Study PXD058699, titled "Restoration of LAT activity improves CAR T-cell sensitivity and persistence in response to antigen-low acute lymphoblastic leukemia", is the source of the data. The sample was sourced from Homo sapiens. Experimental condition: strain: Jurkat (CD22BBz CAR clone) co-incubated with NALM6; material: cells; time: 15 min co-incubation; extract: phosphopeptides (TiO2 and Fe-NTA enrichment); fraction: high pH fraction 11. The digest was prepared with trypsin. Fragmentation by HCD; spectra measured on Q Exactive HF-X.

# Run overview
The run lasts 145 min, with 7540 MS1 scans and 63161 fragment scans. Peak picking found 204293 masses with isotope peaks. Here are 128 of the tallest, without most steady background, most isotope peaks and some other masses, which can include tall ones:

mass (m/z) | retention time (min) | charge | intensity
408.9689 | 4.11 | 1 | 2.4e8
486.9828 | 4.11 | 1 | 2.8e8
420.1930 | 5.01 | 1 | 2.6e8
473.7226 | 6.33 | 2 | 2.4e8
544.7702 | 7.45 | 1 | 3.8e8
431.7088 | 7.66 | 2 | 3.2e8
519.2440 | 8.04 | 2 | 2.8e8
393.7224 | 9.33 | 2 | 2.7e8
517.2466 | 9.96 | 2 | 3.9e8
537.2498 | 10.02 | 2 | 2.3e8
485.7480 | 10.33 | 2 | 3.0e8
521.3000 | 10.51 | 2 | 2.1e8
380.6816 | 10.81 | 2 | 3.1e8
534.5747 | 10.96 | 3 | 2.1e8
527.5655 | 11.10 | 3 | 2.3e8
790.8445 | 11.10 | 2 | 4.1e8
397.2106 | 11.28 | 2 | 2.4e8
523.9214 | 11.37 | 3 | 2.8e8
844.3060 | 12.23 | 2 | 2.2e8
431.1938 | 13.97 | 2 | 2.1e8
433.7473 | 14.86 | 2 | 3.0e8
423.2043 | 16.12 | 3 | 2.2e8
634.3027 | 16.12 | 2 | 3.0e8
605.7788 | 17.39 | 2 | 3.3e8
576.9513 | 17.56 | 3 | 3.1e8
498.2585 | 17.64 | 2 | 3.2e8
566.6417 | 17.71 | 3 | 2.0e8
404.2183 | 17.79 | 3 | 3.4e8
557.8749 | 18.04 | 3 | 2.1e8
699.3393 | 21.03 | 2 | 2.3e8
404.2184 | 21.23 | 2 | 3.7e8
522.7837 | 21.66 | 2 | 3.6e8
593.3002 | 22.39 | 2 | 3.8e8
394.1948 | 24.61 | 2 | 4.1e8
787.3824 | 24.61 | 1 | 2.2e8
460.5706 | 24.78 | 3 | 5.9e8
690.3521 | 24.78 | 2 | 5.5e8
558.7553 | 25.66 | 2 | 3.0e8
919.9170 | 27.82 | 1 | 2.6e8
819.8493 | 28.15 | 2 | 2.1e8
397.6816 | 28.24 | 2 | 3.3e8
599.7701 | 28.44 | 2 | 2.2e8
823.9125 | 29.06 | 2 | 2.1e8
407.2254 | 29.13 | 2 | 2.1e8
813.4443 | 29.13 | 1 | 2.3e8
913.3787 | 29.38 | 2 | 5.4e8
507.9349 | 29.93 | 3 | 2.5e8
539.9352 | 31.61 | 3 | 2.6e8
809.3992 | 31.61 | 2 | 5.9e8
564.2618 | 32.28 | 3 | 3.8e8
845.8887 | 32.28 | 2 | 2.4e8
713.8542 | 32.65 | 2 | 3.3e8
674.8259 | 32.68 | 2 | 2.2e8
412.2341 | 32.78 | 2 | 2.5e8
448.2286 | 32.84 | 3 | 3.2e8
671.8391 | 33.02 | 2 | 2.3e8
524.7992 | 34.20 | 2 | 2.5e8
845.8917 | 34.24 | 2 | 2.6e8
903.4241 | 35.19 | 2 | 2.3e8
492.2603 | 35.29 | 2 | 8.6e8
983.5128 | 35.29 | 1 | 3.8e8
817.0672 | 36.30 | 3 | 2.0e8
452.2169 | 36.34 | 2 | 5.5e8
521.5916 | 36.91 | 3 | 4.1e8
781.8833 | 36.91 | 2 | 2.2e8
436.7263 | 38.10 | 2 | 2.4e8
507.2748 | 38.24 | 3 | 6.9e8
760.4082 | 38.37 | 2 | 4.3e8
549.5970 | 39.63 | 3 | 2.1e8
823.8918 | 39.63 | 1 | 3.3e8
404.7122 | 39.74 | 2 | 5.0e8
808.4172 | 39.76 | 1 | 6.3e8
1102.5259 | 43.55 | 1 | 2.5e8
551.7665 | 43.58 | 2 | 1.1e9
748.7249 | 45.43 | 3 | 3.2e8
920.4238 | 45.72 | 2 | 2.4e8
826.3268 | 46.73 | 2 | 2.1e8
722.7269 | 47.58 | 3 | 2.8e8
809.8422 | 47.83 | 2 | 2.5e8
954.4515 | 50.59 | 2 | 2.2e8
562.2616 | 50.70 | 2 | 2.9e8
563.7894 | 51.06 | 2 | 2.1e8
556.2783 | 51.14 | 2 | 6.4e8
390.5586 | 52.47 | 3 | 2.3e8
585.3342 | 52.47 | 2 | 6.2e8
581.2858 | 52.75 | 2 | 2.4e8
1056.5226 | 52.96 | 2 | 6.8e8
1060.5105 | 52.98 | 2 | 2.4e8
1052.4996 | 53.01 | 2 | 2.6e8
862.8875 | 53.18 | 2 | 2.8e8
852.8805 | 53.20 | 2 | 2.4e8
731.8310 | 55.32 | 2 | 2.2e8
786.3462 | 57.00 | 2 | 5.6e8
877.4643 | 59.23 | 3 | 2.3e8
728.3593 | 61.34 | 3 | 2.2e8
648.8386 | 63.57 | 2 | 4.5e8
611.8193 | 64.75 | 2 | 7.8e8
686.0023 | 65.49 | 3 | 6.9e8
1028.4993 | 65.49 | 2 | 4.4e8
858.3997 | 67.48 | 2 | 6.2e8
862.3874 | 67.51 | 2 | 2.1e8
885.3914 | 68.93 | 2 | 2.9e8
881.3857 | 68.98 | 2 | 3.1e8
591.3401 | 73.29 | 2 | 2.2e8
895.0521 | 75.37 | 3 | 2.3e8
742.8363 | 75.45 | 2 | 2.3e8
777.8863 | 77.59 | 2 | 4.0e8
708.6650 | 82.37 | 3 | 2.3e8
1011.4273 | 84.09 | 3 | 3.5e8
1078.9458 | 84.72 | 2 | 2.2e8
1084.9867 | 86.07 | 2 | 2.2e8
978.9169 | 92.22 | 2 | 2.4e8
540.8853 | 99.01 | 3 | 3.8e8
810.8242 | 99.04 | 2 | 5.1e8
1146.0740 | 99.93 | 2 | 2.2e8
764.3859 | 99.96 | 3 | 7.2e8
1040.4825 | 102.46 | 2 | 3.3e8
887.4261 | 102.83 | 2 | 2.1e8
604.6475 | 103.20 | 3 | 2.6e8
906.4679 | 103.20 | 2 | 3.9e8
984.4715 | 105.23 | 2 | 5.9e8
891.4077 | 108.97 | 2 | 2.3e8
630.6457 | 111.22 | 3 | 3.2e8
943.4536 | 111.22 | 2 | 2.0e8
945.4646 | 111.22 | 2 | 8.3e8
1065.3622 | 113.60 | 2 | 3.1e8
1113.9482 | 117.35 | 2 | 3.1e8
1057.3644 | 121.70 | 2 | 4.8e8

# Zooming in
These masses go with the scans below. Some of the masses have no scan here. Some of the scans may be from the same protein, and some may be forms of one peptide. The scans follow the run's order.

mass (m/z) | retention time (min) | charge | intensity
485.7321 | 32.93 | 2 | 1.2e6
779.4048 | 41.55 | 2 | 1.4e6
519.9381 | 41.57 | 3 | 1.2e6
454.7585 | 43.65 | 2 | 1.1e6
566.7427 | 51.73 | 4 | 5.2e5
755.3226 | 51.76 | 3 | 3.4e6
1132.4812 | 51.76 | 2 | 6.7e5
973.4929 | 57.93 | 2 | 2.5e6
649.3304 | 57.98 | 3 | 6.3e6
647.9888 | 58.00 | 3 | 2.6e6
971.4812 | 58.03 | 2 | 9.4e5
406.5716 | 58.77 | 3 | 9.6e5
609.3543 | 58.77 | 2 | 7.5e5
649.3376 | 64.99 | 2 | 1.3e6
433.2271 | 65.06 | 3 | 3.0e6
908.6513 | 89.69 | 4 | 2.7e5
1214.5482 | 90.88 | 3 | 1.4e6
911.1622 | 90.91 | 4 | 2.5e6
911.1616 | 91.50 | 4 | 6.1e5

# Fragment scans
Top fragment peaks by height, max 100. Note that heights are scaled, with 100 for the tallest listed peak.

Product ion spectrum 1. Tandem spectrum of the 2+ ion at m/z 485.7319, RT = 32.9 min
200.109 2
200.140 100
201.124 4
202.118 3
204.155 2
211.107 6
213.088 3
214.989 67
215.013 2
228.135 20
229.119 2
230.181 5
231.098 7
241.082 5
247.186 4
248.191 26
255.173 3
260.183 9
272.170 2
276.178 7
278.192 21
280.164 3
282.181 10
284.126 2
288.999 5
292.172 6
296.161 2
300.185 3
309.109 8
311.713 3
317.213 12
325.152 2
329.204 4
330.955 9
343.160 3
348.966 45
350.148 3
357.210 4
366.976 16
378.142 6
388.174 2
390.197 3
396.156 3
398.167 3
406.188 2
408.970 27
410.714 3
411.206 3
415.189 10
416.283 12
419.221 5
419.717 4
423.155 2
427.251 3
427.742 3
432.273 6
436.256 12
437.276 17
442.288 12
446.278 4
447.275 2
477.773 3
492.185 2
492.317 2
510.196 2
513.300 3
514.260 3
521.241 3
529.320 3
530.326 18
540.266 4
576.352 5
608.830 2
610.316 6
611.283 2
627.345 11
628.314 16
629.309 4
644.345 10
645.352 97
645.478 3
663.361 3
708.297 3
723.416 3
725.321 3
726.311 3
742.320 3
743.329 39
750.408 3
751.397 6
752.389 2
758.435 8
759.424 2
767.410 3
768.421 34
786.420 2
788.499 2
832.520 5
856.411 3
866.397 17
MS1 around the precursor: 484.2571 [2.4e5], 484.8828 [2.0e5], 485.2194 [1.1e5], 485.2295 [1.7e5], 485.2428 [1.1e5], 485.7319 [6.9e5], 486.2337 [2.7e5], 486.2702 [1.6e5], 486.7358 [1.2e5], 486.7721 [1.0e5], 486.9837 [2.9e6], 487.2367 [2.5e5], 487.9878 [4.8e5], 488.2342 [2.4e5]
Peak annotations: {"y2": 248.19, "y3": 415.19, "y4": 514.26, "y6": 743.33, "y7": 856.41, "b2": 228.14, "b3": 343.16, "y2-H2O": 230.18, "y3-H3PO4": 317.21, "y3-NH3": 398.17, "y4-H3PO4": 416.28, "y5-H3PO4": 530.33, "y5-NH3": 611.28, "y6-H3PO4": 645.35, "y6-H2O": 725.32, "y6-NH3": 726.31, "y7-H3PO4": 758.44, "b2-NH3": 211.11, "b3-H2O": 325.15, "a2": 200.14}
Suggested sequence: NLDNVS[Phospho]PK[Label:2H(4)]
P(correct): 0.99

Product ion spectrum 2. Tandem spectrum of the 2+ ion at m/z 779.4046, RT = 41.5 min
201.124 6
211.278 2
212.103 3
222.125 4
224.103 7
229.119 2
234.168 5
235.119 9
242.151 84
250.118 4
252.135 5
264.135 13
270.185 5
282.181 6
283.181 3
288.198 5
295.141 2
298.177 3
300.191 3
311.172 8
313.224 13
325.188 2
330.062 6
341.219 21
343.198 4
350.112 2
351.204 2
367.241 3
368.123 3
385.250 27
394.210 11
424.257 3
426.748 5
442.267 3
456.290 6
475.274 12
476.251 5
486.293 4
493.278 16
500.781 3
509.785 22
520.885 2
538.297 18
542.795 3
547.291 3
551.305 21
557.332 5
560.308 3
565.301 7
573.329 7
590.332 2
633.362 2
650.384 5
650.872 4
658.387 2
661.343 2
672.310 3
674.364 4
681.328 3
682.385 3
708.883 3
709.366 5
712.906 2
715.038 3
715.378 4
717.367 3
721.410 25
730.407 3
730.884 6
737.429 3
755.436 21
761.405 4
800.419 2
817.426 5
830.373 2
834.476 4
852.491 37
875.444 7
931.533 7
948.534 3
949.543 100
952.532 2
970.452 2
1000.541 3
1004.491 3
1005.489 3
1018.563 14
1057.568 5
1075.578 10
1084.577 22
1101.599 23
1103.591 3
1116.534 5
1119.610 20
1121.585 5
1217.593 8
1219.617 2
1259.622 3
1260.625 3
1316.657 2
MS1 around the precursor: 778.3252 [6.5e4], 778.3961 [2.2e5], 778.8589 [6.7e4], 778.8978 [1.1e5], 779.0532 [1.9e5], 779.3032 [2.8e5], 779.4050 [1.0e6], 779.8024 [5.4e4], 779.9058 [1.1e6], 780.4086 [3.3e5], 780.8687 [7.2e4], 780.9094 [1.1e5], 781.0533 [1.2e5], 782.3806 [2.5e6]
Peak annotations: {"y2": 288.20, "y3": 385.25, "y4": 456.29, "y5": 557.33, "y6": 658.39, "y7": 755.44, "y8": 852.49, "y8++": 426.75, "y9": 949.54, "y9++": 475.27, "y10": 1116.53, "y11": 1217.59, "y12": 1316.66, "b3": 242.15, "b4": 341.22, "b5": 442.27, "y2-H2O": 270.19, "y3-H2O": 367.24, "y7-H2O": 737.43, "y8-H2O": 834.48, "y9-H2O": 931.53, "y10-H3PO4": 1018.56, "y10-H3PO4++": 509.79, "y11-H3PO4": 1119.61, "y11-H3PO4++": 560.31, "b5-H2O": 424.26, "b12-H3PO4": 1075.58, "a4": 313.22, "VT internal": 201.12, "PH internal": 235.12, "VVT-H2O internal": 282.18, "VVT internal": 300.19, "VTS[Phospho]-H2O internal": 350.11, "VTS[Phospho] internal": 368.12, "PPPTTA internal": 565.30}
Suggested sequence: AAVVTS[Phospho]PPPTTAPHK[Label:2H(4)]
P(correct): 0.99

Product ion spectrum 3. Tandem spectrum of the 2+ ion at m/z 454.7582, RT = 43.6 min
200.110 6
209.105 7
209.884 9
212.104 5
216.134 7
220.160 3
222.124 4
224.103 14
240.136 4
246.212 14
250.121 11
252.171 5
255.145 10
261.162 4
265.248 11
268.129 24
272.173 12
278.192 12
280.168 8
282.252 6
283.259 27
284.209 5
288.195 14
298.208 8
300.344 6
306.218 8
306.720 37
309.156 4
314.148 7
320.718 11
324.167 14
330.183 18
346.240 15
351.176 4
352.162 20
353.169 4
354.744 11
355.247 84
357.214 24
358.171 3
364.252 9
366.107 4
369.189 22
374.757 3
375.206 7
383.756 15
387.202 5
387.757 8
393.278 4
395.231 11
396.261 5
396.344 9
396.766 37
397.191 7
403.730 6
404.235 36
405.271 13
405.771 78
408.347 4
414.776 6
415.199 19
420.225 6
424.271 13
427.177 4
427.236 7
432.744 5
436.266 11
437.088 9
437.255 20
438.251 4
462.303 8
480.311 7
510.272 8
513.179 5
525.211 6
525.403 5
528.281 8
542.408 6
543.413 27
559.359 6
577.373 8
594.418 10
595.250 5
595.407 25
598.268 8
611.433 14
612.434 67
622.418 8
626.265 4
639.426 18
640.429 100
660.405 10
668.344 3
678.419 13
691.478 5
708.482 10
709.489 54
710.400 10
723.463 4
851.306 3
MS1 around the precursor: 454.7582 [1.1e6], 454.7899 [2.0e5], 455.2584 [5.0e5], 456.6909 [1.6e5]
Peak annotations: {"y2": 283.26, "y3": 396.34, "y4": 543.41, "y6++": 404.24, "b3": 366.11, "b4": 513.18, "b5": 626.27, "y2-H2O": 265.25, "y4-H2O": 525.40, "y5-H3PO4": 612.43, "y5-H3PO4++": 306.72, "y6-H3PO4": 709.49, "y6-H3PO4++": 355.25, "y6-H2O++": 395.23, "b3-H3PO4": 268.13, "b4-H3PO4": 415.20, "b5-H3PO4": 528.28, "b6-H3PO4": 660.41, "a5": 598.27, "prec-H3PO4++": 405.77, "PS[Phospho]FL internal": 525.21}
Suggested sequence: TPS[Phospho]FLK[Label:2H(4)]K[Label:2H(4)]
P(correct): 0.99

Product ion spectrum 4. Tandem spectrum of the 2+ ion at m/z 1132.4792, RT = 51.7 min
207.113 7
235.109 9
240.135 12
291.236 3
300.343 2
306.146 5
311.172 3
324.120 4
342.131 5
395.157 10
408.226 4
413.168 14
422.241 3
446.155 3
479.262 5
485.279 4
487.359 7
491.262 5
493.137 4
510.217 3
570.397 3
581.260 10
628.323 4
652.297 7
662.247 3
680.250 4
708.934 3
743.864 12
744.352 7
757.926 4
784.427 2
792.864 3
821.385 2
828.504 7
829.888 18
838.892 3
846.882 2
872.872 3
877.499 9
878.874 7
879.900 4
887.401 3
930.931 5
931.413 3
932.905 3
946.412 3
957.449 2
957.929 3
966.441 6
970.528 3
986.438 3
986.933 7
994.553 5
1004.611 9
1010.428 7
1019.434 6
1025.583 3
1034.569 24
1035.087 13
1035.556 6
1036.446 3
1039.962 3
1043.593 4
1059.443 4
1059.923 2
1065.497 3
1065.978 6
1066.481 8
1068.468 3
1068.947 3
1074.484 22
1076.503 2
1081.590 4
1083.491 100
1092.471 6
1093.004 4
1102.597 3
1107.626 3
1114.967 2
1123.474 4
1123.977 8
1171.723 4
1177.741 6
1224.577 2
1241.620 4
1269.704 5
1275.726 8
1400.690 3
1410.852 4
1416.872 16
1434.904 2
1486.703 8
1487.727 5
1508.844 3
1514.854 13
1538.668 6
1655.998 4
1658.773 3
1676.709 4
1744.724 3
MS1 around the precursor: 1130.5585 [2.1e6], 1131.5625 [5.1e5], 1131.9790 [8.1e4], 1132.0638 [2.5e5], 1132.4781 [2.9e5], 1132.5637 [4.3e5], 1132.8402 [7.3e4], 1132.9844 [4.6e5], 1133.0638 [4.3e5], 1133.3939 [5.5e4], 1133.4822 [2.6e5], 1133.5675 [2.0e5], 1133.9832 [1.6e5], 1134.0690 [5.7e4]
Peak annotations: {"y3": 422.24, "y13++": 792.86, "y15++": 878.87, "b2": 235.11, "b3": 306.15, "b7": 680.25, "b15": 1538.67, "b19++": 1059.44, "y4-H3PO4": 491.26, "y5-H3PO4": 628.32, "y6-H3PO4": 784.43, "y8-H3PO4": 994.55, "y9-H3PO4": 1081.59, "y10-H3PO4": 1241.62, "y13-H3PO4": 1486.70, "y13-H3PO4++": 743.86, "y15-H3PO4": 1658.77, "y15-H3PO4++": 829.89, "y16-H3PO4++": 887.40, "y17-H3PO4++": 930.93, "y18-H3PO4++": 966.44, "y19-H3PO4++": 1039.96, "b7-H2O": 662.25, "b17-H3PO4": 1744.72, "b17-H3PO4++": 872.87, "b18-H3PO4++": 946.41, "b19-H3PO4++": 1010.43, "a2": 207.11, "prec-H3PO4++": 1083.49, "prec-H2O++": 1123.47, "prec-NH3++": 1123.98}
Suggested sequence: SFASDGDSGTC[Carbamidomethyl]SPLRHS[Phospho]FQK
P(correct): 0.98

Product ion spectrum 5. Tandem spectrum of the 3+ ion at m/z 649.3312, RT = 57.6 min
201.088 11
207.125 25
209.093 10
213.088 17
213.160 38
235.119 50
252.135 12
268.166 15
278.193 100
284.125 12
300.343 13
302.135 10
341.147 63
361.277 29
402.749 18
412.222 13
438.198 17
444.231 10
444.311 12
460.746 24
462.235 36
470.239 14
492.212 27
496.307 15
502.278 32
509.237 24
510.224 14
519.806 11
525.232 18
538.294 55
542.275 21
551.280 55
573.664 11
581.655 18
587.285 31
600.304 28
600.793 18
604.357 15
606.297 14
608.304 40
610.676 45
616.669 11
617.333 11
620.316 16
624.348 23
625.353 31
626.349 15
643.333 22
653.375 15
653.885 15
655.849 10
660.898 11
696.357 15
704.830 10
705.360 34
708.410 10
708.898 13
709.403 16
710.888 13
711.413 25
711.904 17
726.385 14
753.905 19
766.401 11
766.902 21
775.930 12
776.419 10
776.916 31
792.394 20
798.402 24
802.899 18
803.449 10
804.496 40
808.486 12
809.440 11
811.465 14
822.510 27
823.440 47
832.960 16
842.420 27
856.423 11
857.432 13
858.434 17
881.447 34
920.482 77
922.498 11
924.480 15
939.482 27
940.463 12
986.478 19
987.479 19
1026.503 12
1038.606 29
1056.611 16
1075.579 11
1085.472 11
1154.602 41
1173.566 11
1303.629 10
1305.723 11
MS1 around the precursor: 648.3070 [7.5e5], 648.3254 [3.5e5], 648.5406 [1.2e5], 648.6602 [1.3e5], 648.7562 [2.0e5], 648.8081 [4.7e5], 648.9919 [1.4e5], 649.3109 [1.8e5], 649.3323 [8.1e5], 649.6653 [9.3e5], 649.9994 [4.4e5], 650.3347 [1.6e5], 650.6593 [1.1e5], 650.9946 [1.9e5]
Peak annotations: {"y3": 361.28, "y6": 726.39, "y7": 823.44, "y7++": 412.22, "y8": 920.48, "y8++": 460.75, "y10": 1154.60, "y16++": 881.45, "b5": 525.23, "b8": 792.39, "b10": 1026.50, "y4-H3PO4": 444.31, "y8-H3PO4": 822.51, "y10-H3PO4": 1056.61, "y14-H2O++": 766.40, "y14-NH3++": 766.90, "prec-H3PO4+++": 616.67, "prec-H2O+++": 643.33, "PAV internal": 268.17, "PDQ internal": 341.15, "PPDQ internal": 438.20, "PAVPH internal": 502.28, "PDQPA internal": 509.24, "PDQPAV internal": 608.30}
Suggested sequence: SPPDQPAVPHPPPST[Phospho]PIK[Label:2H(4)]
P(correct): 0.60
Other possibilities: SPPDQPAVPHPPPS[Phospho]TPIK[Label:2H(4)] (confidence 0.10)
Positional isomers that this scan does not fully resolve.

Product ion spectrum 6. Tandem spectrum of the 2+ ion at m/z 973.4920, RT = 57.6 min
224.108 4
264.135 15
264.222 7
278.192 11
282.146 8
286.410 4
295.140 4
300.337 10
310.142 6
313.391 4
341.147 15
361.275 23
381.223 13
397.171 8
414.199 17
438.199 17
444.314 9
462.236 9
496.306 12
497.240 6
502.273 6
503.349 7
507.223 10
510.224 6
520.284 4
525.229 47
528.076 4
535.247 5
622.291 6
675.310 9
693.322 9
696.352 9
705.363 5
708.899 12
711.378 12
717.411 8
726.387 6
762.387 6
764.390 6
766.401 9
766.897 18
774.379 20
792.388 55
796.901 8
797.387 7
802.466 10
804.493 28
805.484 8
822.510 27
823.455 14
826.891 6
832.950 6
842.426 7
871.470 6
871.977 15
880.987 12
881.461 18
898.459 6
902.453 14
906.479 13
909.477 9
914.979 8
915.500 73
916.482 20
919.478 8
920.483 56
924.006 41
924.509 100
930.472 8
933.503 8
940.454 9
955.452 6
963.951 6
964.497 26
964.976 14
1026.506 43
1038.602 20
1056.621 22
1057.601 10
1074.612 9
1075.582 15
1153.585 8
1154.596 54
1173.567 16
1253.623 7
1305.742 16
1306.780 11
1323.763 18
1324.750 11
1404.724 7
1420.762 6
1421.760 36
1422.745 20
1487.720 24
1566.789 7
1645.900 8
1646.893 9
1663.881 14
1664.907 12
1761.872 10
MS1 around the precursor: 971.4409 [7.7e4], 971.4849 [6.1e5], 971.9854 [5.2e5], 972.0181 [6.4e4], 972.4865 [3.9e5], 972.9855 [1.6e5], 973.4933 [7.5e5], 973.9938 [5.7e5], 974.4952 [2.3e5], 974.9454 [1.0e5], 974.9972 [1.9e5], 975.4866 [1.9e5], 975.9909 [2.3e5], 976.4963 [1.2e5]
Peak annotations: {"y2": 264.22, "y3": 361.28, "y6": 726.39, "y8": 920.48, "y10": 1154.60, "y13": 1421.76, "y13++": 711.38, "y16": 1761.87, "y16++": 881.46, "b3": 282.15, "b4": 397.17, "b5": 525.23, "b6": 622.29, "b7": 693.32, "b8": 792.39, "b10": 1026.51, "y4-H3PO4": 444.31, "y8-H3PO4": 822.51, "y8-H2O": 902.45, "y10-H3PO4": 1056.62, "y13-H3PO4": 1323.76, "y13-NH3": 1404.72, "y14-H2O++": 766.40, "y14-NH3++": 766.90, "y16-H3PO4": 1663.88, "y17-H3PO4++": 880.99, "b3-H2O": 264.14, "b5-H2O": 507.22, "b7-H2O": 675.31, "b8-H2O": 774.38, "b15-H3PO4": 1487.72, "a5": 497.24, "prec-H3PO4++": 924.51, "prec-H2O++": 964.50, "prec-NH3++": 964.98, "PPD internal": 310.14, "PDQ internal": 341.15, "PPDQ internal": 438.20}
Suggested sequence: SPPDQPAVPHPPPST[Phospho]PIK[Label:2H(4)]
P(correct): 0.75
Other possibilities: SPPDQPAVPHPPPS[Phospho]TPIK[Label:2H(4)] (confidence 0.20)
Positional isomers that this scan does not fully resolve.

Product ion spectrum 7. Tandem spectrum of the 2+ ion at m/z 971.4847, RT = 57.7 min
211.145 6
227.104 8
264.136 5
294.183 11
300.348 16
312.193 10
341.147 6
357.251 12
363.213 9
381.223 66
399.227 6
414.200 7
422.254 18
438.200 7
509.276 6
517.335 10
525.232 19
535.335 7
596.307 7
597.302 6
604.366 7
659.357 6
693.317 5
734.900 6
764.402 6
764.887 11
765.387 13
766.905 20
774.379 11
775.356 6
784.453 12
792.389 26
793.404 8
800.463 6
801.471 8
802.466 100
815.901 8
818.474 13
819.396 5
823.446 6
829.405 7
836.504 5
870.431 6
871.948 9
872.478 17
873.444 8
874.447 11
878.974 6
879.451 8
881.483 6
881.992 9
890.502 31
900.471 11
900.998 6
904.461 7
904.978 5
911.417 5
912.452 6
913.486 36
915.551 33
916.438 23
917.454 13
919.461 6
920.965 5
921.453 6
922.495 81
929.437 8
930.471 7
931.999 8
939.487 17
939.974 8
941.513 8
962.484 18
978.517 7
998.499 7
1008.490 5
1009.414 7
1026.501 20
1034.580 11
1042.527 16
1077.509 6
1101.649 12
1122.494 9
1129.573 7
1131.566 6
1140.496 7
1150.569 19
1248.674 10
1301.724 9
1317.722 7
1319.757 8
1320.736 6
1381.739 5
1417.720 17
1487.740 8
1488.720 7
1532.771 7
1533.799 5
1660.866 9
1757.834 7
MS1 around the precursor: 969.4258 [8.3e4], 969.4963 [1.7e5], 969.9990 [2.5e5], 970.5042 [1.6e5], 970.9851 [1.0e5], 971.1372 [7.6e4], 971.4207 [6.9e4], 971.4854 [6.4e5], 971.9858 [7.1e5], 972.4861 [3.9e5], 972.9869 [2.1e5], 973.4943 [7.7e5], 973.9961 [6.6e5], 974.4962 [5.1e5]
Peak annotations: {"y3": 357.25, "y7": 819.40, "y8": 916.44, "y10": 1150.57, "y13": 1417.72, "y16": 1757.83, "y16++": 879.45, "b5": 525.23, "b7": 693.32, "b8": 792.39, "b10": 1026.50, "y8-H3PO4": 818.47, "y13-H3PO4": 1319.76, "y14-H2O++": 764.40, "y14-NH3++": 764.89, "y16-H2O++": 870.43, "y17-H3PO4++": 878.97, "y17-NH3++": 919.46, "b3-H2O": 264.14, "b8-H2O": 774.38, "b8-NH3": 775.36, "b10-H2O": 1008.49, "b15-H3PO4": 1487.74, "a10": 998.50, "prec-H3PO4++": 922.50, "prec-H2O++": 962.48, "PDQ internal": 341.15, "PPDQ internal": 438.20, "y14-NH3++ iso1": 765.39}
Suggested sequence: SPPDQPAVPHPPPST[Phospho]PIK
P(correct): 0.55
Other possibilities: SPPDQPAVPHPPPS[Phospho]TPIK (confidence 0.35)
Positional isomers that this scan does not fully resolve.

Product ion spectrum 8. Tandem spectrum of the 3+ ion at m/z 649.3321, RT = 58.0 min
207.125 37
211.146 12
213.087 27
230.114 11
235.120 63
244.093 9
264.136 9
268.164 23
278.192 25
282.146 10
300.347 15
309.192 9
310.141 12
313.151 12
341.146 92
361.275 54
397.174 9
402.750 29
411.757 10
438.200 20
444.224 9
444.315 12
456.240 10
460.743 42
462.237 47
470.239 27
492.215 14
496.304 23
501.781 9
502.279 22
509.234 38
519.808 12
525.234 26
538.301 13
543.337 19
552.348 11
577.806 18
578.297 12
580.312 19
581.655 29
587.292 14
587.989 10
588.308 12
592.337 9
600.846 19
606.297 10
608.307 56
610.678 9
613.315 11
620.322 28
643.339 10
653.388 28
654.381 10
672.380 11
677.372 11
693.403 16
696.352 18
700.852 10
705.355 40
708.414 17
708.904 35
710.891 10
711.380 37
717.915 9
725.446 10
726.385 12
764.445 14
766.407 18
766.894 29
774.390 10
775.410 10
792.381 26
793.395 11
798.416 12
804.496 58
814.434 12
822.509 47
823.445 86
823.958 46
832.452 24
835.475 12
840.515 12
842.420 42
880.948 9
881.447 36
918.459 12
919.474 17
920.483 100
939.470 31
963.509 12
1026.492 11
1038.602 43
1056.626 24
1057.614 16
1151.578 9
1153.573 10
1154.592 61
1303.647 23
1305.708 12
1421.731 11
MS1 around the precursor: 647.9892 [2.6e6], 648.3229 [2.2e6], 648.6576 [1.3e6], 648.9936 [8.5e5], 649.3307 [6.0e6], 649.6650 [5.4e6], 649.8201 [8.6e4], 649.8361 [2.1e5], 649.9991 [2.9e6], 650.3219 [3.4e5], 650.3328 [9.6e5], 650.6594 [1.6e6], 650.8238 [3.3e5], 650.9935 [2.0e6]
Peak annotations: {"y3": 361.28, "y6": 726.39, "y8": 920.48, "y8++": 460.74, "y10": 1154.59, "y10++": 577.81, "y13": 1421.73, "y13++": 711.38, "y14++": 775.41, "y16++": 881.45, "y17+++": 620.32, "b3": 282.15, "b4": 397.17, "b5": 525.23, "b8": 792.38, "b10": 1026.49, "y4-H3PO4": 444.32, "y7-H3PO4": 725.45, "y8-H3PO4": 822.51, "y8-H3PO4++": 411.76, "y10-H3PO4": 1056.63, "y14-H2O++": 766.41, "y14-NH3++": 766.89, "y16-H3PO4++": 832.45, "b3-H2O": 264.14, "b8-H2O": 774.39, "PAV internal": 268.16, "PPD internal": 310.14, "PDQ internal": 341.15, "PPDQ internal": 438.20, "PAVPH internal": 502.28, "PDQPA internal": 509.23, "PDQPAV internal": 608.31, "PHPPPS internal": 613.32}
Suggested sequence: SPPDQPAVPHPPPST[Phospho]PIK[Label:2H(4)]
P(correct): 0.85
Other possibilities: SPPDQPAVPHPPPS[Phospho]TPIK[Label:2H(4)] (confidence 0.15)
Positional isomers that this scan does not fully resolve.

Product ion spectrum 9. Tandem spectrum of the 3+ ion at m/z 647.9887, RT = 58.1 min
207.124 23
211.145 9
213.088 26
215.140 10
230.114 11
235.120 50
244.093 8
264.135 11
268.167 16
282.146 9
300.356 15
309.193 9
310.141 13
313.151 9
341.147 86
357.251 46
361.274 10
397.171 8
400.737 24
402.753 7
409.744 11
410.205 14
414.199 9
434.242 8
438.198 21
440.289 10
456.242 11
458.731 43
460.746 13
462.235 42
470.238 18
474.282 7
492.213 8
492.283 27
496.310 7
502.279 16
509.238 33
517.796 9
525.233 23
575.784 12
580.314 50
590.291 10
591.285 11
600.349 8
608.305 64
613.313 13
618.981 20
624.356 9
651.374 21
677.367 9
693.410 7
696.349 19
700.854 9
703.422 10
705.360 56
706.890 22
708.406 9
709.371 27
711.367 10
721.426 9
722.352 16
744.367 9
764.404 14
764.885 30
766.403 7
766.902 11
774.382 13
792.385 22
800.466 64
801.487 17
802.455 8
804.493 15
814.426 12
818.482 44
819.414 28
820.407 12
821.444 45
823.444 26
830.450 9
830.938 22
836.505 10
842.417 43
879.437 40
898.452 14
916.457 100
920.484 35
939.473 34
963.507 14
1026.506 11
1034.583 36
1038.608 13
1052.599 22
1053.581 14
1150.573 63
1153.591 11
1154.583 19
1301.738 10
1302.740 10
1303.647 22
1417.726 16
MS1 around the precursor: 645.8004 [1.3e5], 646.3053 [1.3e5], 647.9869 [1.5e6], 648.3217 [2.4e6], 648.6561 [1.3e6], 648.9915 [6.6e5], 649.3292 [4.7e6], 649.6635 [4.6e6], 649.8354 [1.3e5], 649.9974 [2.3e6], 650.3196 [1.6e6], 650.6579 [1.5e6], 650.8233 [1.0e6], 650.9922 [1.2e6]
Compared with scan 8, this peptide measures about 4.03 Da lighter. Shared peaks include that scan's b3, b4, b5, b8 and b10. Moved by the same mass, divided by the ion's charge: scan 8's y3 to 357.25, y6 to 722.35, y8 to 916.46, y8++ to 458.73, y10 to 1150.57.
Peak annotations: {"y3": 357.25, "y5++": 313.15, "y6": 722.35, "y7": 819.41, "y7++": 410.21, "y8": 916.46, "y8++": 458.73, "y10": 1150.57, "y10++": 575.78, "y13": 1417.73, "y13++": 709.37, "y16++": 879.44, "y17+++": 618.98, "b3": 282.15, "b4": 397.17, "b5": 525.23, "b8": 792.39, "b10": 1026.51, "y4-H3PO4": 440.29, "y7-H3PO4": 721.43, "y8-H3PO4": 818.48, "y8-H2O": 898.45, "y8-H3PO4++": 409.74, "y10-H3PO4": 1052.60, "y12-NH3": 1303.65, "y13-NH3++": 700.85, "y14-NH3++": 764.89, "y16-H3PO4++": 830.45, "b3-H2O": 264.14, "b8-H2O": 774.38, "b15-H3PO4++": 744.37, "PAV internal": 268.17, "PPD internal": 310.14, "PDQ internal": 341.15, "PPDQ internal": 438.20, "PAVPH internal": 502.28, "PDQPA internal": 509.24, "PDQPAV internal": 608.31, "PHPPPS internal": 613.31}
Suggested sequence: SPPDQPAVPHPPPST[Phospho]PIK
P(correct): 0.80
Other possibilities: SPPDQPAVPHPPPS[Phospho]TPIK (confidence 0.20)
Positional isomers that this scan does not fully resolve.

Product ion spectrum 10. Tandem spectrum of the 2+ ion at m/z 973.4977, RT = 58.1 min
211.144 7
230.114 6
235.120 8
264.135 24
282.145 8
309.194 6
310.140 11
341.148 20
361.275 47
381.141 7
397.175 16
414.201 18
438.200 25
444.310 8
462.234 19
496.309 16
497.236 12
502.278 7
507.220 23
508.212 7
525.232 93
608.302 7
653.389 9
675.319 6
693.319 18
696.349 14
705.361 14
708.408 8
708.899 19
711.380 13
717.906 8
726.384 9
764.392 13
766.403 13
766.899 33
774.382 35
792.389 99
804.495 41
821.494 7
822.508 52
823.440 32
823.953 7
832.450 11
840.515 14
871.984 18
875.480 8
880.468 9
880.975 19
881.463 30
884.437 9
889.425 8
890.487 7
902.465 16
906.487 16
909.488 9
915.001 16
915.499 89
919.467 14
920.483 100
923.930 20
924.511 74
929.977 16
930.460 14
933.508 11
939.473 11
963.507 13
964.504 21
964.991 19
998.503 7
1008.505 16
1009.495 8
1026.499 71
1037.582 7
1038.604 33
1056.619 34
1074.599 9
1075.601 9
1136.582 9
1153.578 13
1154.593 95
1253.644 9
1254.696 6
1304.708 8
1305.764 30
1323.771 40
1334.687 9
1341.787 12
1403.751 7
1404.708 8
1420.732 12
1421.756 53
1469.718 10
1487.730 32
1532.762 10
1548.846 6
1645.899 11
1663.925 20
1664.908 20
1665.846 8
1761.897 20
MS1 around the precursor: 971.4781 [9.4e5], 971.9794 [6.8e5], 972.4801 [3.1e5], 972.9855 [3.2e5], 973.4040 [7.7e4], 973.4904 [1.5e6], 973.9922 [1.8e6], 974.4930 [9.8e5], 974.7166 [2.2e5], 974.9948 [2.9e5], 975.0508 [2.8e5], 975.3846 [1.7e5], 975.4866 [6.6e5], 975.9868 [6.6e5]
Same neutral mass as scan 8, at another charge and at about the same time. Recurring here: scan 8's b10, y3, y6, y8, y10, y13, y13++ and y16++.
Peak annotations: {"y3": 361.28, "y6": 726.38, "y7": 823.44, "y8": 920.48, "y10": 1154.59, "y11": 1253.64, "y13": 1421.76, "y13++": 711.38, "y16": 1761.90, "y16++": 881.46, "y17++": 929.98, "b3": 282.15, "b4": 397.18, "b5": 525.23, "b7": 693.32, "b8": 792.39, "b10": 1026.50, "b14": 1404.71, "y4-H3PO4": 444.31, "y8-H3PO4": 822.51, "y8-H2O": 902.47, "y10-H3PO4": 1056.62, "y10-H2O": 1136.58, "y13-H3PO4": 1323.77, "y13-H2O": 1403.75, "y14-NH3": 1532.76, "y14-H2O++": 766.40, "y14-NH3++": 766.90, "y16-H3PO4": 1663.93, "y16-H3PO4++": 832.45, "y17-H3PO4++": 880.98, "b3-H2O": 264.14, "b5-H2O": 507.22, "b5-NH3": 508.21, "b7-H2O": 675.32, "b8-H2O": 774.38, "b10-H2O": 1008.51, "b15-H3PO4": 1487.73, "a5": 497.24, "a8": 764.39, "a10": 998.50, "prec-H3PO4++": 924.51, "prec-NH3++": 964.99, "PI internal": 211.14, "PH internal": 235.12, "PPD internal": 310.14, "PDQ internal": 341.15, "PPDQ internal": 438.20, "PAVPH internal": 502.28, "PDQPAV internal": 608.30}
Suggested sequence: SPPDQPAVPHPPPST[Phospho]PIK[Label:2H(4)]
P(correct): 0.85
Other possibilities: SPPDQPAVPHPPPS[Phospho]TPIK[Label:2H(4)] (confidence 0.05)
Positional isomers that this scan does not fully resolve.

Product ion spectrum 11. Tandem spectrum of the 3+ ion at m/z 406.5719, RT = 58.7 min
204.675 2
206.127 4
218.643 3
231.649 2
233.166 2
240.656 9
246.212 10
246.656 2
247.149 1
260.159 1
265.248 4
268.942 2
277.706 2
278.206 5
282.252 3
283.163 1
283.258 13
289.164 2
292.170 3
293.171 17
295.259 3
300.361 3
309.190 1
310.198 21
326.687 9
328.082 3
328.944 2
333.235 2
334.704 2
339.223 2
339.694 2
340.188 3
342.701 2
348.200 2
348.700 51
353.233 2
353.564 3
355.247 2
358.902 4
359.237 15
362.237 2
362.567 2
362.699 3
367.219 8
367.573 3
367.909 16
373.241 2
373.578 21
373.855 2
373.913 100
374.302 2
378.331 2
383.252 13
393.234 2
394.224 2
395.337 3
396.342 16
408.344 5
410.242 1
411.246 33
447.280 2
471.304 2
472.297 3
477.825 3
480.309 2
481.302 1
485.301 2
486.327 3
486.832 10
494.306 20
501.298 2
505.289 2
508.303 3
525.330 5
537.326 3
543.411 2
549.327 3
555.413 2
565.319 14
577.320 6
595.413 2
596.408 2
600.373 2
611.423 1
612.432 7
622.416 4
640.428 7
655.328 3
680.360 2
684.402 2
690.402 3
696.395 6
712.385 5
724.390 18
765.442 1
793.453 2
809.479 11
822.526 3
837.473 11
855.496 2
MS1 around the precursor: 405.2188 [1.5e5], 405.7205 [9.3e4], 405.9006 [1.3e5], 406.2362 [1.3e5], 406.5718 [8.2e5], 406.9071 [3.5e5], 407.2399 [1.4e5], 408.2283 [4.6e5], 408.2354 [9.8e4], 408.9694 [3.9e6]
Relative to scan 3, this peptide measures about 309.19 Da heavier. Recurring here: that scan's y2, y3 and y4.
Peak annotations: {"y2": 283.26, "y3": 396.34, "y4": 543.41, "b2": 310.20, "b3": 411.25, "b3++": 206.13, "b4": 508.30, "y2-H2O": 265.25, "y3-H2O": 378.33, "y5-H3PO4": 612.43, "y6-H3PO4++": 355.25, "y8-H3PO4++": 486.83, "b2-NH3": 293.17, "b3-H2O": 393.23, "b5-H3PO4": 577.32, "b5-H3PO4++": 289.16, "b6-H3PO4": 724.39, "b6-H3PO4++": 362.70, "b7-H3PO4": 837.47, "b8-H3PO4++": 485.30, "a3": 383.25, "prec-H3PO4+++": 373.91, "LK[Label:2H(4)] internal": 246.21}
Suggested sequence: FR[Label:13C(6)]TPS[Phospho]FLK[Label:2H(4)]K[Label:2H(4)]
P(correct): 0.99

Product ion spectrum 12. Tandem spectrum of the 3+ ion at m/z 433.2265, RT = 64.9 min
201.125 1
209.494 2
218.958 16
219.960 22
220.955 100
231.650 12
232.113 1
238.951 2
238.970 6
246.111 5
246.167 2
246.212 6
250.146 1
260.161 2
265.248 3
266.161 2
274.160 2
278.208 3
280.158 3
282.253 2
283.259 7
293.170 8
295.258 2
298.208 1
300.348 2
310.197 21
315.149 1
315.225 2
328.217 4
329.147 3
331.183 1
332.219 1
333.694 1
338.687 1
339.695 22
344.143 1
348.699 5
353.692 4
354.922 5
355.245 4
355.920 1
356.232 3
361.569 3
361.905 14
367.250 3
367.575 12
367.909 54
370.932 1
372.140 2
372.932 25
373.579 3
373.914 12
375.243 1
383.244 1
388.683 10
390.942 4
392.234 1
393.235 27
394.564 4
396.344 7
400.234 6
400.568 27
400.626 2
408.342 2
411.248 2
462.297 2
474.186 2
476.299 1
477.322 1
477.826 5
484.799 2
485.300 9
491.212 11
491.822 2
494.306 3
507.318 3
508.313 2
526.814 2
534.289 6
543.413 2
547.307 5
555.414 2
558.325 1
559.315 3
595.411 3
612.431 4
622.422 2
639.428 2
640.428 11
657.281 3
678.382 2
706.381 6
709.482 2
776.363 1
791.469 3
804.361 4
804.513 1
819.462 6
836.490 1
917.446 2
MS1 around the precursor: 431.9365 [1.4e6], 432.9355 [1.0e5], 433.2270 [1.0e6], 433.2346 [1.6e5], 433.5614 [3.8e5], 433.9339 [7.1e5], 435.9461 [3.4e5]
Relative to scan 11, the neutral mass is about 79.96 Da heavier. Shared peaks include scan 11's b2, y2, y3 and y4. Moved by the same mass, divided by the ion's charge: scan 11's b3 to 491.21, b3++ to 246.11.
Peak annotations: {"y2": 283.26, "y3": 396.34, "y4": 543.41, "b2": 310.20, "b3": 491.21, "b3++": 246.11, "y2-H2O": 265.25, "y5-H3PO4": 612.43, "y6-H3PO4": 709.48, "y6-H3PO4++": 355.25, "y8-H3PO4++": 526.81, "b2-NH3": 293.17, "b3-H3PO4": 393.24, "b3-NH3": 474.19, "b5-H3PO4": 657.28, "b5-H3PO4++": 329.15, "b6-H3PO4": 804.36, "b7-H3PO4": 917.45, "prec-H3PO4+++": 400.57}
Suggested sequence: FR[Label:13C(6)]T[Phospho]PS[Phospho]FLK[Label:2H(4)]K[Label:2H(4)]
P(correct): 0.99

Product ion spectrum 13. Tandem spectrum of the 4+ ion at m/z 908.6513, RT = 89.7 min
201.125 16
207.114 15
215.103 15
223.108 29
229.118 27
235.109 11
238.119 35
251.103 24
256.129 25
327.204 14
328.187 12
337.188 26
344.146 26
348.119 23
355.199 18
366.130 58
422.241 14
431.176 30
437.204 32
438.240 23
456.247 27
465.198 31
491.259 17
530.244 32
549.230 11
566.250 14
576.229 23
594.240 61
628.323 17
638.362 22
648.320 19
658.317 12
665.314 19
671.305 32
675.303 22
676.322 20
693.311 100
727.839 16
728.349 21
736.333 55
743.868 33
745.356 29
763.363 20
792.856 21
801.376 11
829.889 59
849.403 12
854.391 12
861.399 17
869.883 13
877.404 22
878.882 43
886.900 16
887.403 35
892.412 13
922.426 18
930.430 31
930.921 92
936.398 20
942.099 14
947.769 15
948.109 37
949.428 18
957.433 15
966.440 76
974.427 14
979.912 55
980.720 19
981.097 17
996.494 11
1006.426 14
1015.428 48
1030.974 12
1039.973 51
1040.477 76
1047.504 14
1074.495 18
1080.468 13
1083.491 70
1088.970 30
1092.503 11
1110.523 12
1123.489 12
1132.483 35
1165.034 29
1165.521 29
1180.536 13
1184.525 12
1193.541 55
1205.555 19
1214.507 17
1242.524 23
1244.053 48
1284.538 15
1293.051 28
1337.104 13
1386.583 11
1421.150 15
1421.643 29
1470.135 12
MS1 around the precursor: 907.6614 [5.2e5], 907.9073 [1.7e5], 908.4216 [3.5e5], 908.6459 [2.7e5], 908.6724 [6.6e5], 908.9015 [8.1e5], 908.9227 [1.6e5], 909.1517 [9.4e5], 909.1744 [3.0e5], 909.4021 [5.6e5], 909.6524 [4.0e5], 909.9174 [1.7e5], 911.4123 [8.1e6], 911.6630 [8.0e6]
Peak annotations: {"y3": 422.24, "y13++": 792.86, "y15++": 878.88, "y16++": 936.40, "y17++": 979.91, "y18++": 1015.43, "y19++": 1088.97, "y20++": 1132.48, "y22++": 1242.52, "y23++": 1293.05, "y27++": 1470.14, "b2": 251.10, "b3": 366.13, "b4": 465.20, "b5": 594.24, "b6": 693.31, "b8": 861.40, "b10": 1047.50, "b12": 1205.56, "y4-H3PO4": 491.26, "y5-H3PO4": 628.32, "y13-H3PO4++": 743.87, "y14-H3PO4++": 801.38, "y15-H3PO4++": 829.89, "y15-H2O++": 869.88, "y16-H3PO4++": 887.40, "y17-H3PO4++": 930.92, "y18-H3PO4++": 966.44, "y18-H2O++": 1006.43, "y19-H3PO4++": 1039.97, "y20-H3PO4++": 1083.49, "y20-H2O++": 1123.49, "y21-H3PO4++": 1165.03, "y22-H3PO4++": 1193.54, "y23-H3PO4++": 1244.05, "y23-NH3++": 1284.54, "y25-H3PO4++": 1337.10, "y27-H3PO4++": 1421.15, "b3-H2O": 348.12, "b5-H2O": 576.23, "b6-H2O": 675.30, "b9-H2O": 930.43, "a2": 223.11, "a4": 437.20, "a5": 566.25, "a6": 665.31, "VT internal": 201.13, "SF-CO internal": 207.11, "DV internal": 215.10, "VE internal": 229.12, "SF internal": 235.11, "PAS-H2O internal": 238.12, "PAS internal": 256.13, "VEV internal": 328.19, "DVE internal": 344.15, "VPAS internal": 355.20, "SDVE internal": 431.18, "PASVT internal": 456.25, "PLRHS[Phospho] internal": 671.31, "y19-H3PO4++ iso1": 1040.48, "y27-H3PO4++ iso1": 1421.64}
Suggested sequence: YSDVEVPASVTGYSFASDGDSGTC[Carbamidomethyl]SPLRHS[Phospho]FQK
P(correct): 0.40
Other possibilities: YSDVEVPASVTGYSFASDGDSGTC[Carbamidomethyl]S[Phospho]PLRHSFQK (confidence 0.35); YSDVEVPASVTGYSFASDGDS[Phospho]GTC[Carbamidomethyl]SPLRHSFQK (confidence 0.15); YSDVEVPASVTGYSFASDGDSGT[Phospho]C[Carbamidomethyl]SPLRHSFQK (confidence 0.05)
Positional isomers that this scan does not fully resolve.

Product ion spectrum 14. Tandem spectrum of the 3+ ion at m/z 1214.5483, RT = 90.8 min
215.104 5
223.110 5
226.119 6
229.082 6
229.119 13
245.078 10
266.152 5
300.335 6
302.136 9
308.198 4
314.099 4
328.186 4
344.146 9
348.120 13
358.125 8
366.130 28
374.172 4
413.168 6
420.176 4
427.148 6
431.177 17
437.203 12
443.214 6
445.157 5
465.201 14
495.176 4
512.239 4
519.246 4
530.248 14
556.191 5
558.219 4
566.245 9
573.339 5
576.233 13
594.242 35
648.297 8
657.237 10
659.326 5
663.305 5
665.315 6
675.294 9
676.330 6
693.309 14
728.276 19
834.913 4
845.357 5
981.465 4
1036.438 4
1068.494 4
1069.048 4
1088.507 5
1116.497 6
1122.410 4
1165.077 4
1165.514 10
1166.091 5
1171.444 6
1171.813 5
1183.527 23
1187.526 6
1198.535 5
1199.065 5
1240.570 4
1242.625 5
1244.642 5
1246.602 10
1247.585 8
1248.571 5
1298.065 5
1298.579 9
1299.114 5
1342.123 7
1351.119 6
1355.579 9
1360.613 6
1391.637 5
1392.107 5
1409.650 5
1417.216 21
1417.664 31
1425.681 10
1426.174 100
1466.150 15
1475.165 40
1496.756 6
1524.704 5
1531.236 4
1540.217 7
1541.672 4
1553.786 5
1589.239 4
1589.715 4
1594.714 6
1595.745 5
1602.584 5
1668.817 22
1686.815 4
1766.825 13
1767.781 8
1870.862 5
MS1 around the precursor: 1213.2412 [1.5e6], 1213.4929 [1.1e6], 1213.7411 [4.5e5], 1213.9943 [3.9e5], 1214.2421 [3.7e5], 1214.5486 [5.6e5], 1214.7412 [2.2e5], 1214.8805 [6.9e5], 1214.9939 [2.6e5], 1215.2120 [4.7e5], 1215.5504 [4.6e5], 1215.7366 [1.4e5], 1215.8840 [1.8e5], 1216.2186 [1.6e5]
Peak annotations: {"y15": 1766.83, "y23++": 1298.07, "y27++": 1475.17, "y28++": 1524.70, "y29++": 1589.24, "b3": 366.13, "b4": 465.20, "b5": 594.24, "b6": 693.31, "y13-H3PO4": 1496.76, "y15-H3PO4": 1668.82, "y15-H3PO4++": 834.91, "y17-H3PO4": 1870.86, "y20-H3PO4++": 1088.51, "y22-H3PO4++": 1198.54, "y25-H3PO4++": 1342.12, "y27-H3PO4++": 1426.17, "y27-H2O++": 1466.15, "y29-H3PO4++": 1540.22, "b3-H2O": 348.12, "b5-H2O": 576.23, "b6-H2O": 675.29, "a2": 223.11, "a4": 437.20, "a5": 566.25, "a6": 665.32, "DV internal": 215.10, "VE internal": 229.12, "SDV internal": 302.14, "VEV internal": 328.19, "DVE internal": 344.15, "SDVE internal": 431.18, "DVEV internal": 443.21}
Suggested sequence: YSDVEVPASVTGYSFASDGDSGTC[Carbamidomethyl]SPLR[Label:13C(6)]HS[Phospho]FQK[Label:2H(4)]
P(correct): 0.45
Other possibilities: YSDVEVPASVTGYSFASDGDSGTC[Carbamidomethyl]S[Phospho]PLR[Label:13C(6)]HSFQK[Label:2H(4)] (confidence 0.30); YSDVEVPASVTGYSFASDGDS[Phospho]GTC[Carbamidomethyl]SPLR[Label:13C(6)]HSFQK[Label:2H(4)] (confidence 0.05)
Positional isomers that this scan does not fully resolve.

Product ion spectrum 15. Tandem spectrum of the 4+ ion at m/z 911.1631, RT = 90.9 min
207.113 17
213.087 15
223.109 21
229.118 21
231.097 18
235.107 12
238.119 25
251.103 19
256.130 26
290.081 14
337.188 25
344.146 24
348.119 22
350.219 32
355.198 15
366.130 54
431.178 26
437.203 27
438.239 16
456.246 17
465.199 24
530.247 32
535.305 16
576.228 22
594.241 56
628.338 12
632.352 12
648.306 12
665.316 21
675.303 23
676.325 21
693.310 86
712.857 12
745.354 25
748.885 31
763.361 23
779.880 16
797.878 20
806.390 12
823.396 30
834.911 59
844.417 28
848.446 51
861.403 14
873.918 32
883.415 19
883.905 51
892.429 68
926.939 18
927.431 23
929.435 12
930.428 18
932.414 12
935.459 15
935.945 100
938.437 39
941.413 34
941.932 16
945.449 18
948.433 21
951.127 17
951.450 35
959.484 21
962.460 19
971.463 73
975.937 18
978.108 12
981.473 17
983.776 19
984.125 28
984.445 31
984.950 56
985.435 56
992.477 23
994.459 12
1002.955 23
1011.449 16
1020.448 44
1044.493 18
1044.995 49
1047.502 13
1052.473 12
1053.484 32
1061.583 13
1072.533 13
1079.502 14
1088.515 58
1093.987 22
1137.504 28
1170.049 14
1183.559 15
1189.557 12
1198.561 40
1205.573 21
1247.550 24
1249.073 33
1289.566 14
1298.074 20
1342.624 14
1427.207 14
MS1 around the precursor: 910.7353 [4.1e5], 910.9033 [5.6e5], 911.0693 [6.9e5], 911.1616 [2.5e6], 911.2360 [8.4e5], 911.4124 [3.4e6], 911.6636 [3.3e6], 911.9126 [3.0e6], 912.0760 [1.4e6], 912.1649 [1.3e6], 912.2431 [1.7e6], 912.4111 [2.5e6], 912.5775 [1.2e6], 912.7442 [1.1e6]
Peak annotations: {"y13++": 797.88, "y15++": 883.91, "y16++": 941.41, "y18++": 1020.45, "y19++": 1093.99, "y20++": 1137.50, "y22++": 1247.55, "y23++": 1298.07, "y27+++": 983.78, "b2": 251.10, "b3": 366.13, "b4": 465.20, "b5": 594.24, "b6": 693.31, "b8": 861.40, "b9": 948.43, "b10": 1047.50, "b12": 1205.57, "y5-H3PO4": 632.35, "y12-H2O++": 745.35, "y13-H3PO4++": 748.89, "y15-H3PO4++": 834.91, "y16-H2O++": 932.41, "y17-H3PO4++": 935.95, "y17-H2O++": 975.94, "y18-H3PO4++": 971.46, "y18-H2O++": 1011.45, "y19-H3PO4++": 1045.00, "y20-H3PO4++": 1088.52, "y21-H3PO4++": 1170.05, "y22-H3PO4++": 1198.56, "y23-H3PO4++": 1249.07, "y23-NH3++": 1289.57, "b3-H2O": 348.12, "b5-H2O": 576.23, "b6-H2O": 675.30, "b9-H2O": 930.43, "a2": 223.11, "a4": 437.20, "a6": 665.32, "SF-CO internal": 207.11, "VE internal": 229.12, "SF internal": 235.11, "PAS-H2O internal": 238.12, "PAS internal": 256.13, "DVE internal": 344.15, "VPAS internal": 355.20, "SDVE internal": 431.18, "PASVT internal": 456.25}
Suggested sequence: YSDVEVPASVTGYSFASDGDSGTC[Carbamidomethyl]SPLR[Label:13C(6)]HS[Phospho]FQK[Label:2H(4)]
P(correct): 0.40
Other possibilities: YSDVEVPASVTGYSFASDGDSGTC[Carbamidomethyl]S[Phospho]PLR[Label:13C(6)]HSFQK[Label:2H(4)] (confidence 0.35); YSDVEVPASVTGYSFASDGDS[Phospho]GTC[Carbamidomethyl]SPLR[Label:13C(6)]HSFQK[Label:2H(4)] (confidence 0.15); YSDVEVPASVTGYSFASDGDSGT[Phospho]C[Carbamidomethyl]SPLR[Label:13C(6)]HSFQK[Label:2H(4)] (confidence 0.10)
Positional isomers that this scan does not fully resolve.

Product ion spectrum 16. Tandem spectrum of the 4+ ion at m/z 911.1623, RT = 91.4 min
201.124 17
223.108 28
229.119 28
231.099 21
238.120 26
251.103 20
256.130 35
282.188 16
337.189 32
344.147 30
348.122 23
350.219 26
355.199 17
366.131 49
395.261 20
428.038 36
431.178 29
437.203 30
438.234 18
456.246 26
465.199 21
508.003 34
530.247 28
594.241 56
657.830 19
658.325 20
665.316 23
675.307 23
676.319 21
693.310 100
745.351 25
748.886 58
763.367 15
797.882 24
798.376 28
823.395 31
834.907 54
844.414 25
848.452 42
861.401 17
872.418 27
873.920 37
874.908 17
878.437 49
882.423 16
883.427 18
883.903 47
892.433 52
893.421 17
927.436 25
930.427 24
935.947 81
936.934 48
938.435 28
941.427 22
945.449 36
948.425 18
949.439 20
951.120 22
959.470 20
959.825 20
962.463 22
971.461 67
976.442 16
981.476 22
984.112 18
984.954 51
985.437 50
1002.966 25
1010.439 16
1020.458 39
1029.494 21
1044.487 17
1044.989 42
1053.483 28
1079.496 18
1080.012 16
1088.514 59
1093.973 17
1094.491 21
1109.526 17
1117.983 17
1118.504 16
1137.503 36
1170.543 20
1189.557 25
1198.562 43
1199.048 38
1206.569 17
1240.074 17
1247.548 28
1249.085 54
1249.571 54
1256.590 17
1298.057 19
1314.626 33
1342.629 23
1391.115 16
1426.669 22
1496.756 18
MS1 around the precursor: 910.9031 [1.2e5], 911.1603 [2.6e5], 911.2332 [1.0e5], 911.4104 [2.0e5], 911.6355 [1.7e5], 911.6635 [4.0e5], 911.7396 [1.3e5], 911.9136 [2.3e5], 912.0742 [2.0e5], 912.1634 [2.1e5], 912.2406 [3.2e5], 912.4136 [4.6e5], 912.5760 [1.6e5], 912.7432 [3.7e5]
Peak annotations: {"y13++": 797.88, "y15++": 883.90, "y16++": 941.43, "y18++": 1020.46, "y19++": 1093.97, "y20++": 1137.50, "y22++": 1247.55, "y23++": 1298.06, "y25++": 1391.12, "b2": 251.10, "b3": 366.13, "b4": 465.20, "b5": 594.24, "b6": 693.31, "b8": 861.40, "b9": 948.43, "y12-H2O++": 745.35, "y13-H3PO4": 1496.76, "y13-H3PO4++": 748.89, "y15-H3PO4++": 834.91, "y15-H2O++": 874.91, "y16-H3PO4++": 892.43, "y17-H3PO4++": 935.95, "y18-H3PO4++": 971.46, "y19-H3PO4++": 1044.99, "y20-H3PO4++": 1088.51, "y22-H3PO4++": 1198.56, "y23-H3PO4++": 1249.09, "b3-H2O": 348.12, "b6-H2O": 675.31, "b9-H2O": 930.43, "b10-H2O": 1029.49, "a2": 223.11, "a4": 437.20, "a6": 665.32, "VT internal": 201.12, "VE internal": 229.12, "PAS-H2O internal": 238.12, "PAS internal": 256.13, "DVE internal": 344.15, "VPAS internal": 355.20, "SDVE internal": 431.18, "PASVT internal": 456.25, "y13++ iso1": 798.38}
Suggested sequence: YSDVEVPASVTGYSFASDGDSGTC[Carbamidomethyl]S[Phospho]PLR[Label:13C(6)]HSFQK[Label:2H(4)]
P(correct): 0.60
Other possibilities: YSDVEVPASVTGYSFASDGDS[Phospho]GTC[Carbamidomethyl]SPLR[Label:13C(6)]HSFQK[Label:2H(4)] (confidence 0.20); YSDVEVPASVTGYSFASDGDSGT[Phospho]C[Carbamidomethyl]SPLR[Label:13C(6)]HSFQK[Label:2H(4)] (confidence 0.15)
Positional isomers that this scan does not fully resolve.

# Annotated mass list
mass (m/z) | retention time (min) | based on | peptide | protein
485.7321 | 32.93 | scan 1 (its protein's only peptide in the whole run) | NLDNVS[Phospho]PK[Label:2H(4)] | ADARB1 (rests on one peptide)
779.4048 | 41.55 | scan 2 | AAVVTS[Phospho]PPPTTAPHK[Label:2H(4)] | ADD1
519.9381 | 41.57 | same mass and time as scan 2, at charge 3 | AAVVTS[Phospho]PPPTTAPHK[Label:2H(4)] | ADD1
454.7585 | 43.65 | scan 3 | TPS[Phospho]FLK[Label:2H(4)]K[Label:2H(4)] | ADD1 (or a close relative)
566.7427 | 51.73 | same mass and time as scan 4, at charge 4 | SFASDGDSGTC[Carbamidomethyl]SPLRHS[Phospho]FQK | ADD1
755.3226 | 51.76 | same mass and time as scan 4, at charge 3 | SFASDGDSGTC[Carbamidomethyl]SPLRHS[Phospho]FQK | ADD1
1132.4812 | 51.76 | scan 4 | SFASDGDSGTC[Carbamidomethyl]SPLRHS[Phospho]FQK | ADD1
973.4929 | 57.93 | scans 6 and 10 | SPPDQPAVPHPPPST[Phospho]PIK[Label:2H(4)] (site uncertain) | ADD1
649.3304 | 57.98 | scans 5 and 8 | SPPDQPAVPHPPPST[Phospho]PIK[Label:2H(4)] (site uncertain) | ADD1
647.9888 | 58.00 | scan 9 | SPPDQPAVPHPPPST[Phospho]PIK (site uncertain) | ADD1
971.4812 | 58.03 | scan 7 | SPPDQPAVPHPPPST[Phospho]PIK (site uncertain) | ADD1
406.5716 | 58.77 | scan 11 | FR[Label:13C(6)]TPS[Phospho]FLK[Label:2H(4)]K[Label:2H(4)] | ADD1 (or a close relative)
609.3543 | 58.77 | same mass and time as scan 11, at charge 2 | FR[Label:13C(6)]TPS[Phospho]FLK[Label:2H(4)]K[Label:2H(4)] | ADD1 (or a close relative)
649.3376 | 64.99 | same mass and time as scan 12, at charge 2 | FR[Label:13C(6)]T[Phospho]PS[Phospho]FLK[Label:2H(4)]K[Label:2H(4)] | ADD1 (or a close relative)
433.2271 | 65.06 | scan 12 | FR[Label:13C(6)]T[Phospho]PS[Phospho]FLK[Label:2H(4)]K[Label:2H(4)] | ADD1 (or a close relative)
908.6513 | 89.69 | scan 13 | YSDVEVPASVTGYSFASDGDSGTC[Carbamidomethyl]SPLRHS[Phospho]FQK (site uncertain) | ADD1
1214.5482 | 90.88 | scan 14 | YSDVEVPASVTGYSFASDGDSGTC[Carbamidomethyl]SPLR[Label:13C(6)]HS[Phospho]FQK[Label:2H(4)] (site uncertain) | ADD1
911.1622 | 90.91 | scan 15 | YSDVEVPASVTGYSFASDGDSGTC[Carbamidomethyl]SPLR[Label:13C(6)]HS[Phospho]FQK[Label:2H(4)] (site uncertain) | ADD1
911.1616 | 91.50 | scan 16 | YSDVEVPASVTGYSFASDGDSGTC[Carbamidomethyl]S[Phospho]PLR[Label:13C(6)]HSFQK[Label:2H(4)] (site uncertain) | ADD1

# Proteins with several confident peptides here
- Scans 2, 3, 4, 6, 7, 8, 9, 10, 11, 12, 13, 14, 15 and 16: 6 peptides of Alpha-adducin (ADD1, P35611). These scans cover residues 7-21, 407-439, 600-617 and 722-730 of its 737 residues. 2 of the peptides could also come from a close relative. Scan 5 may belong here too.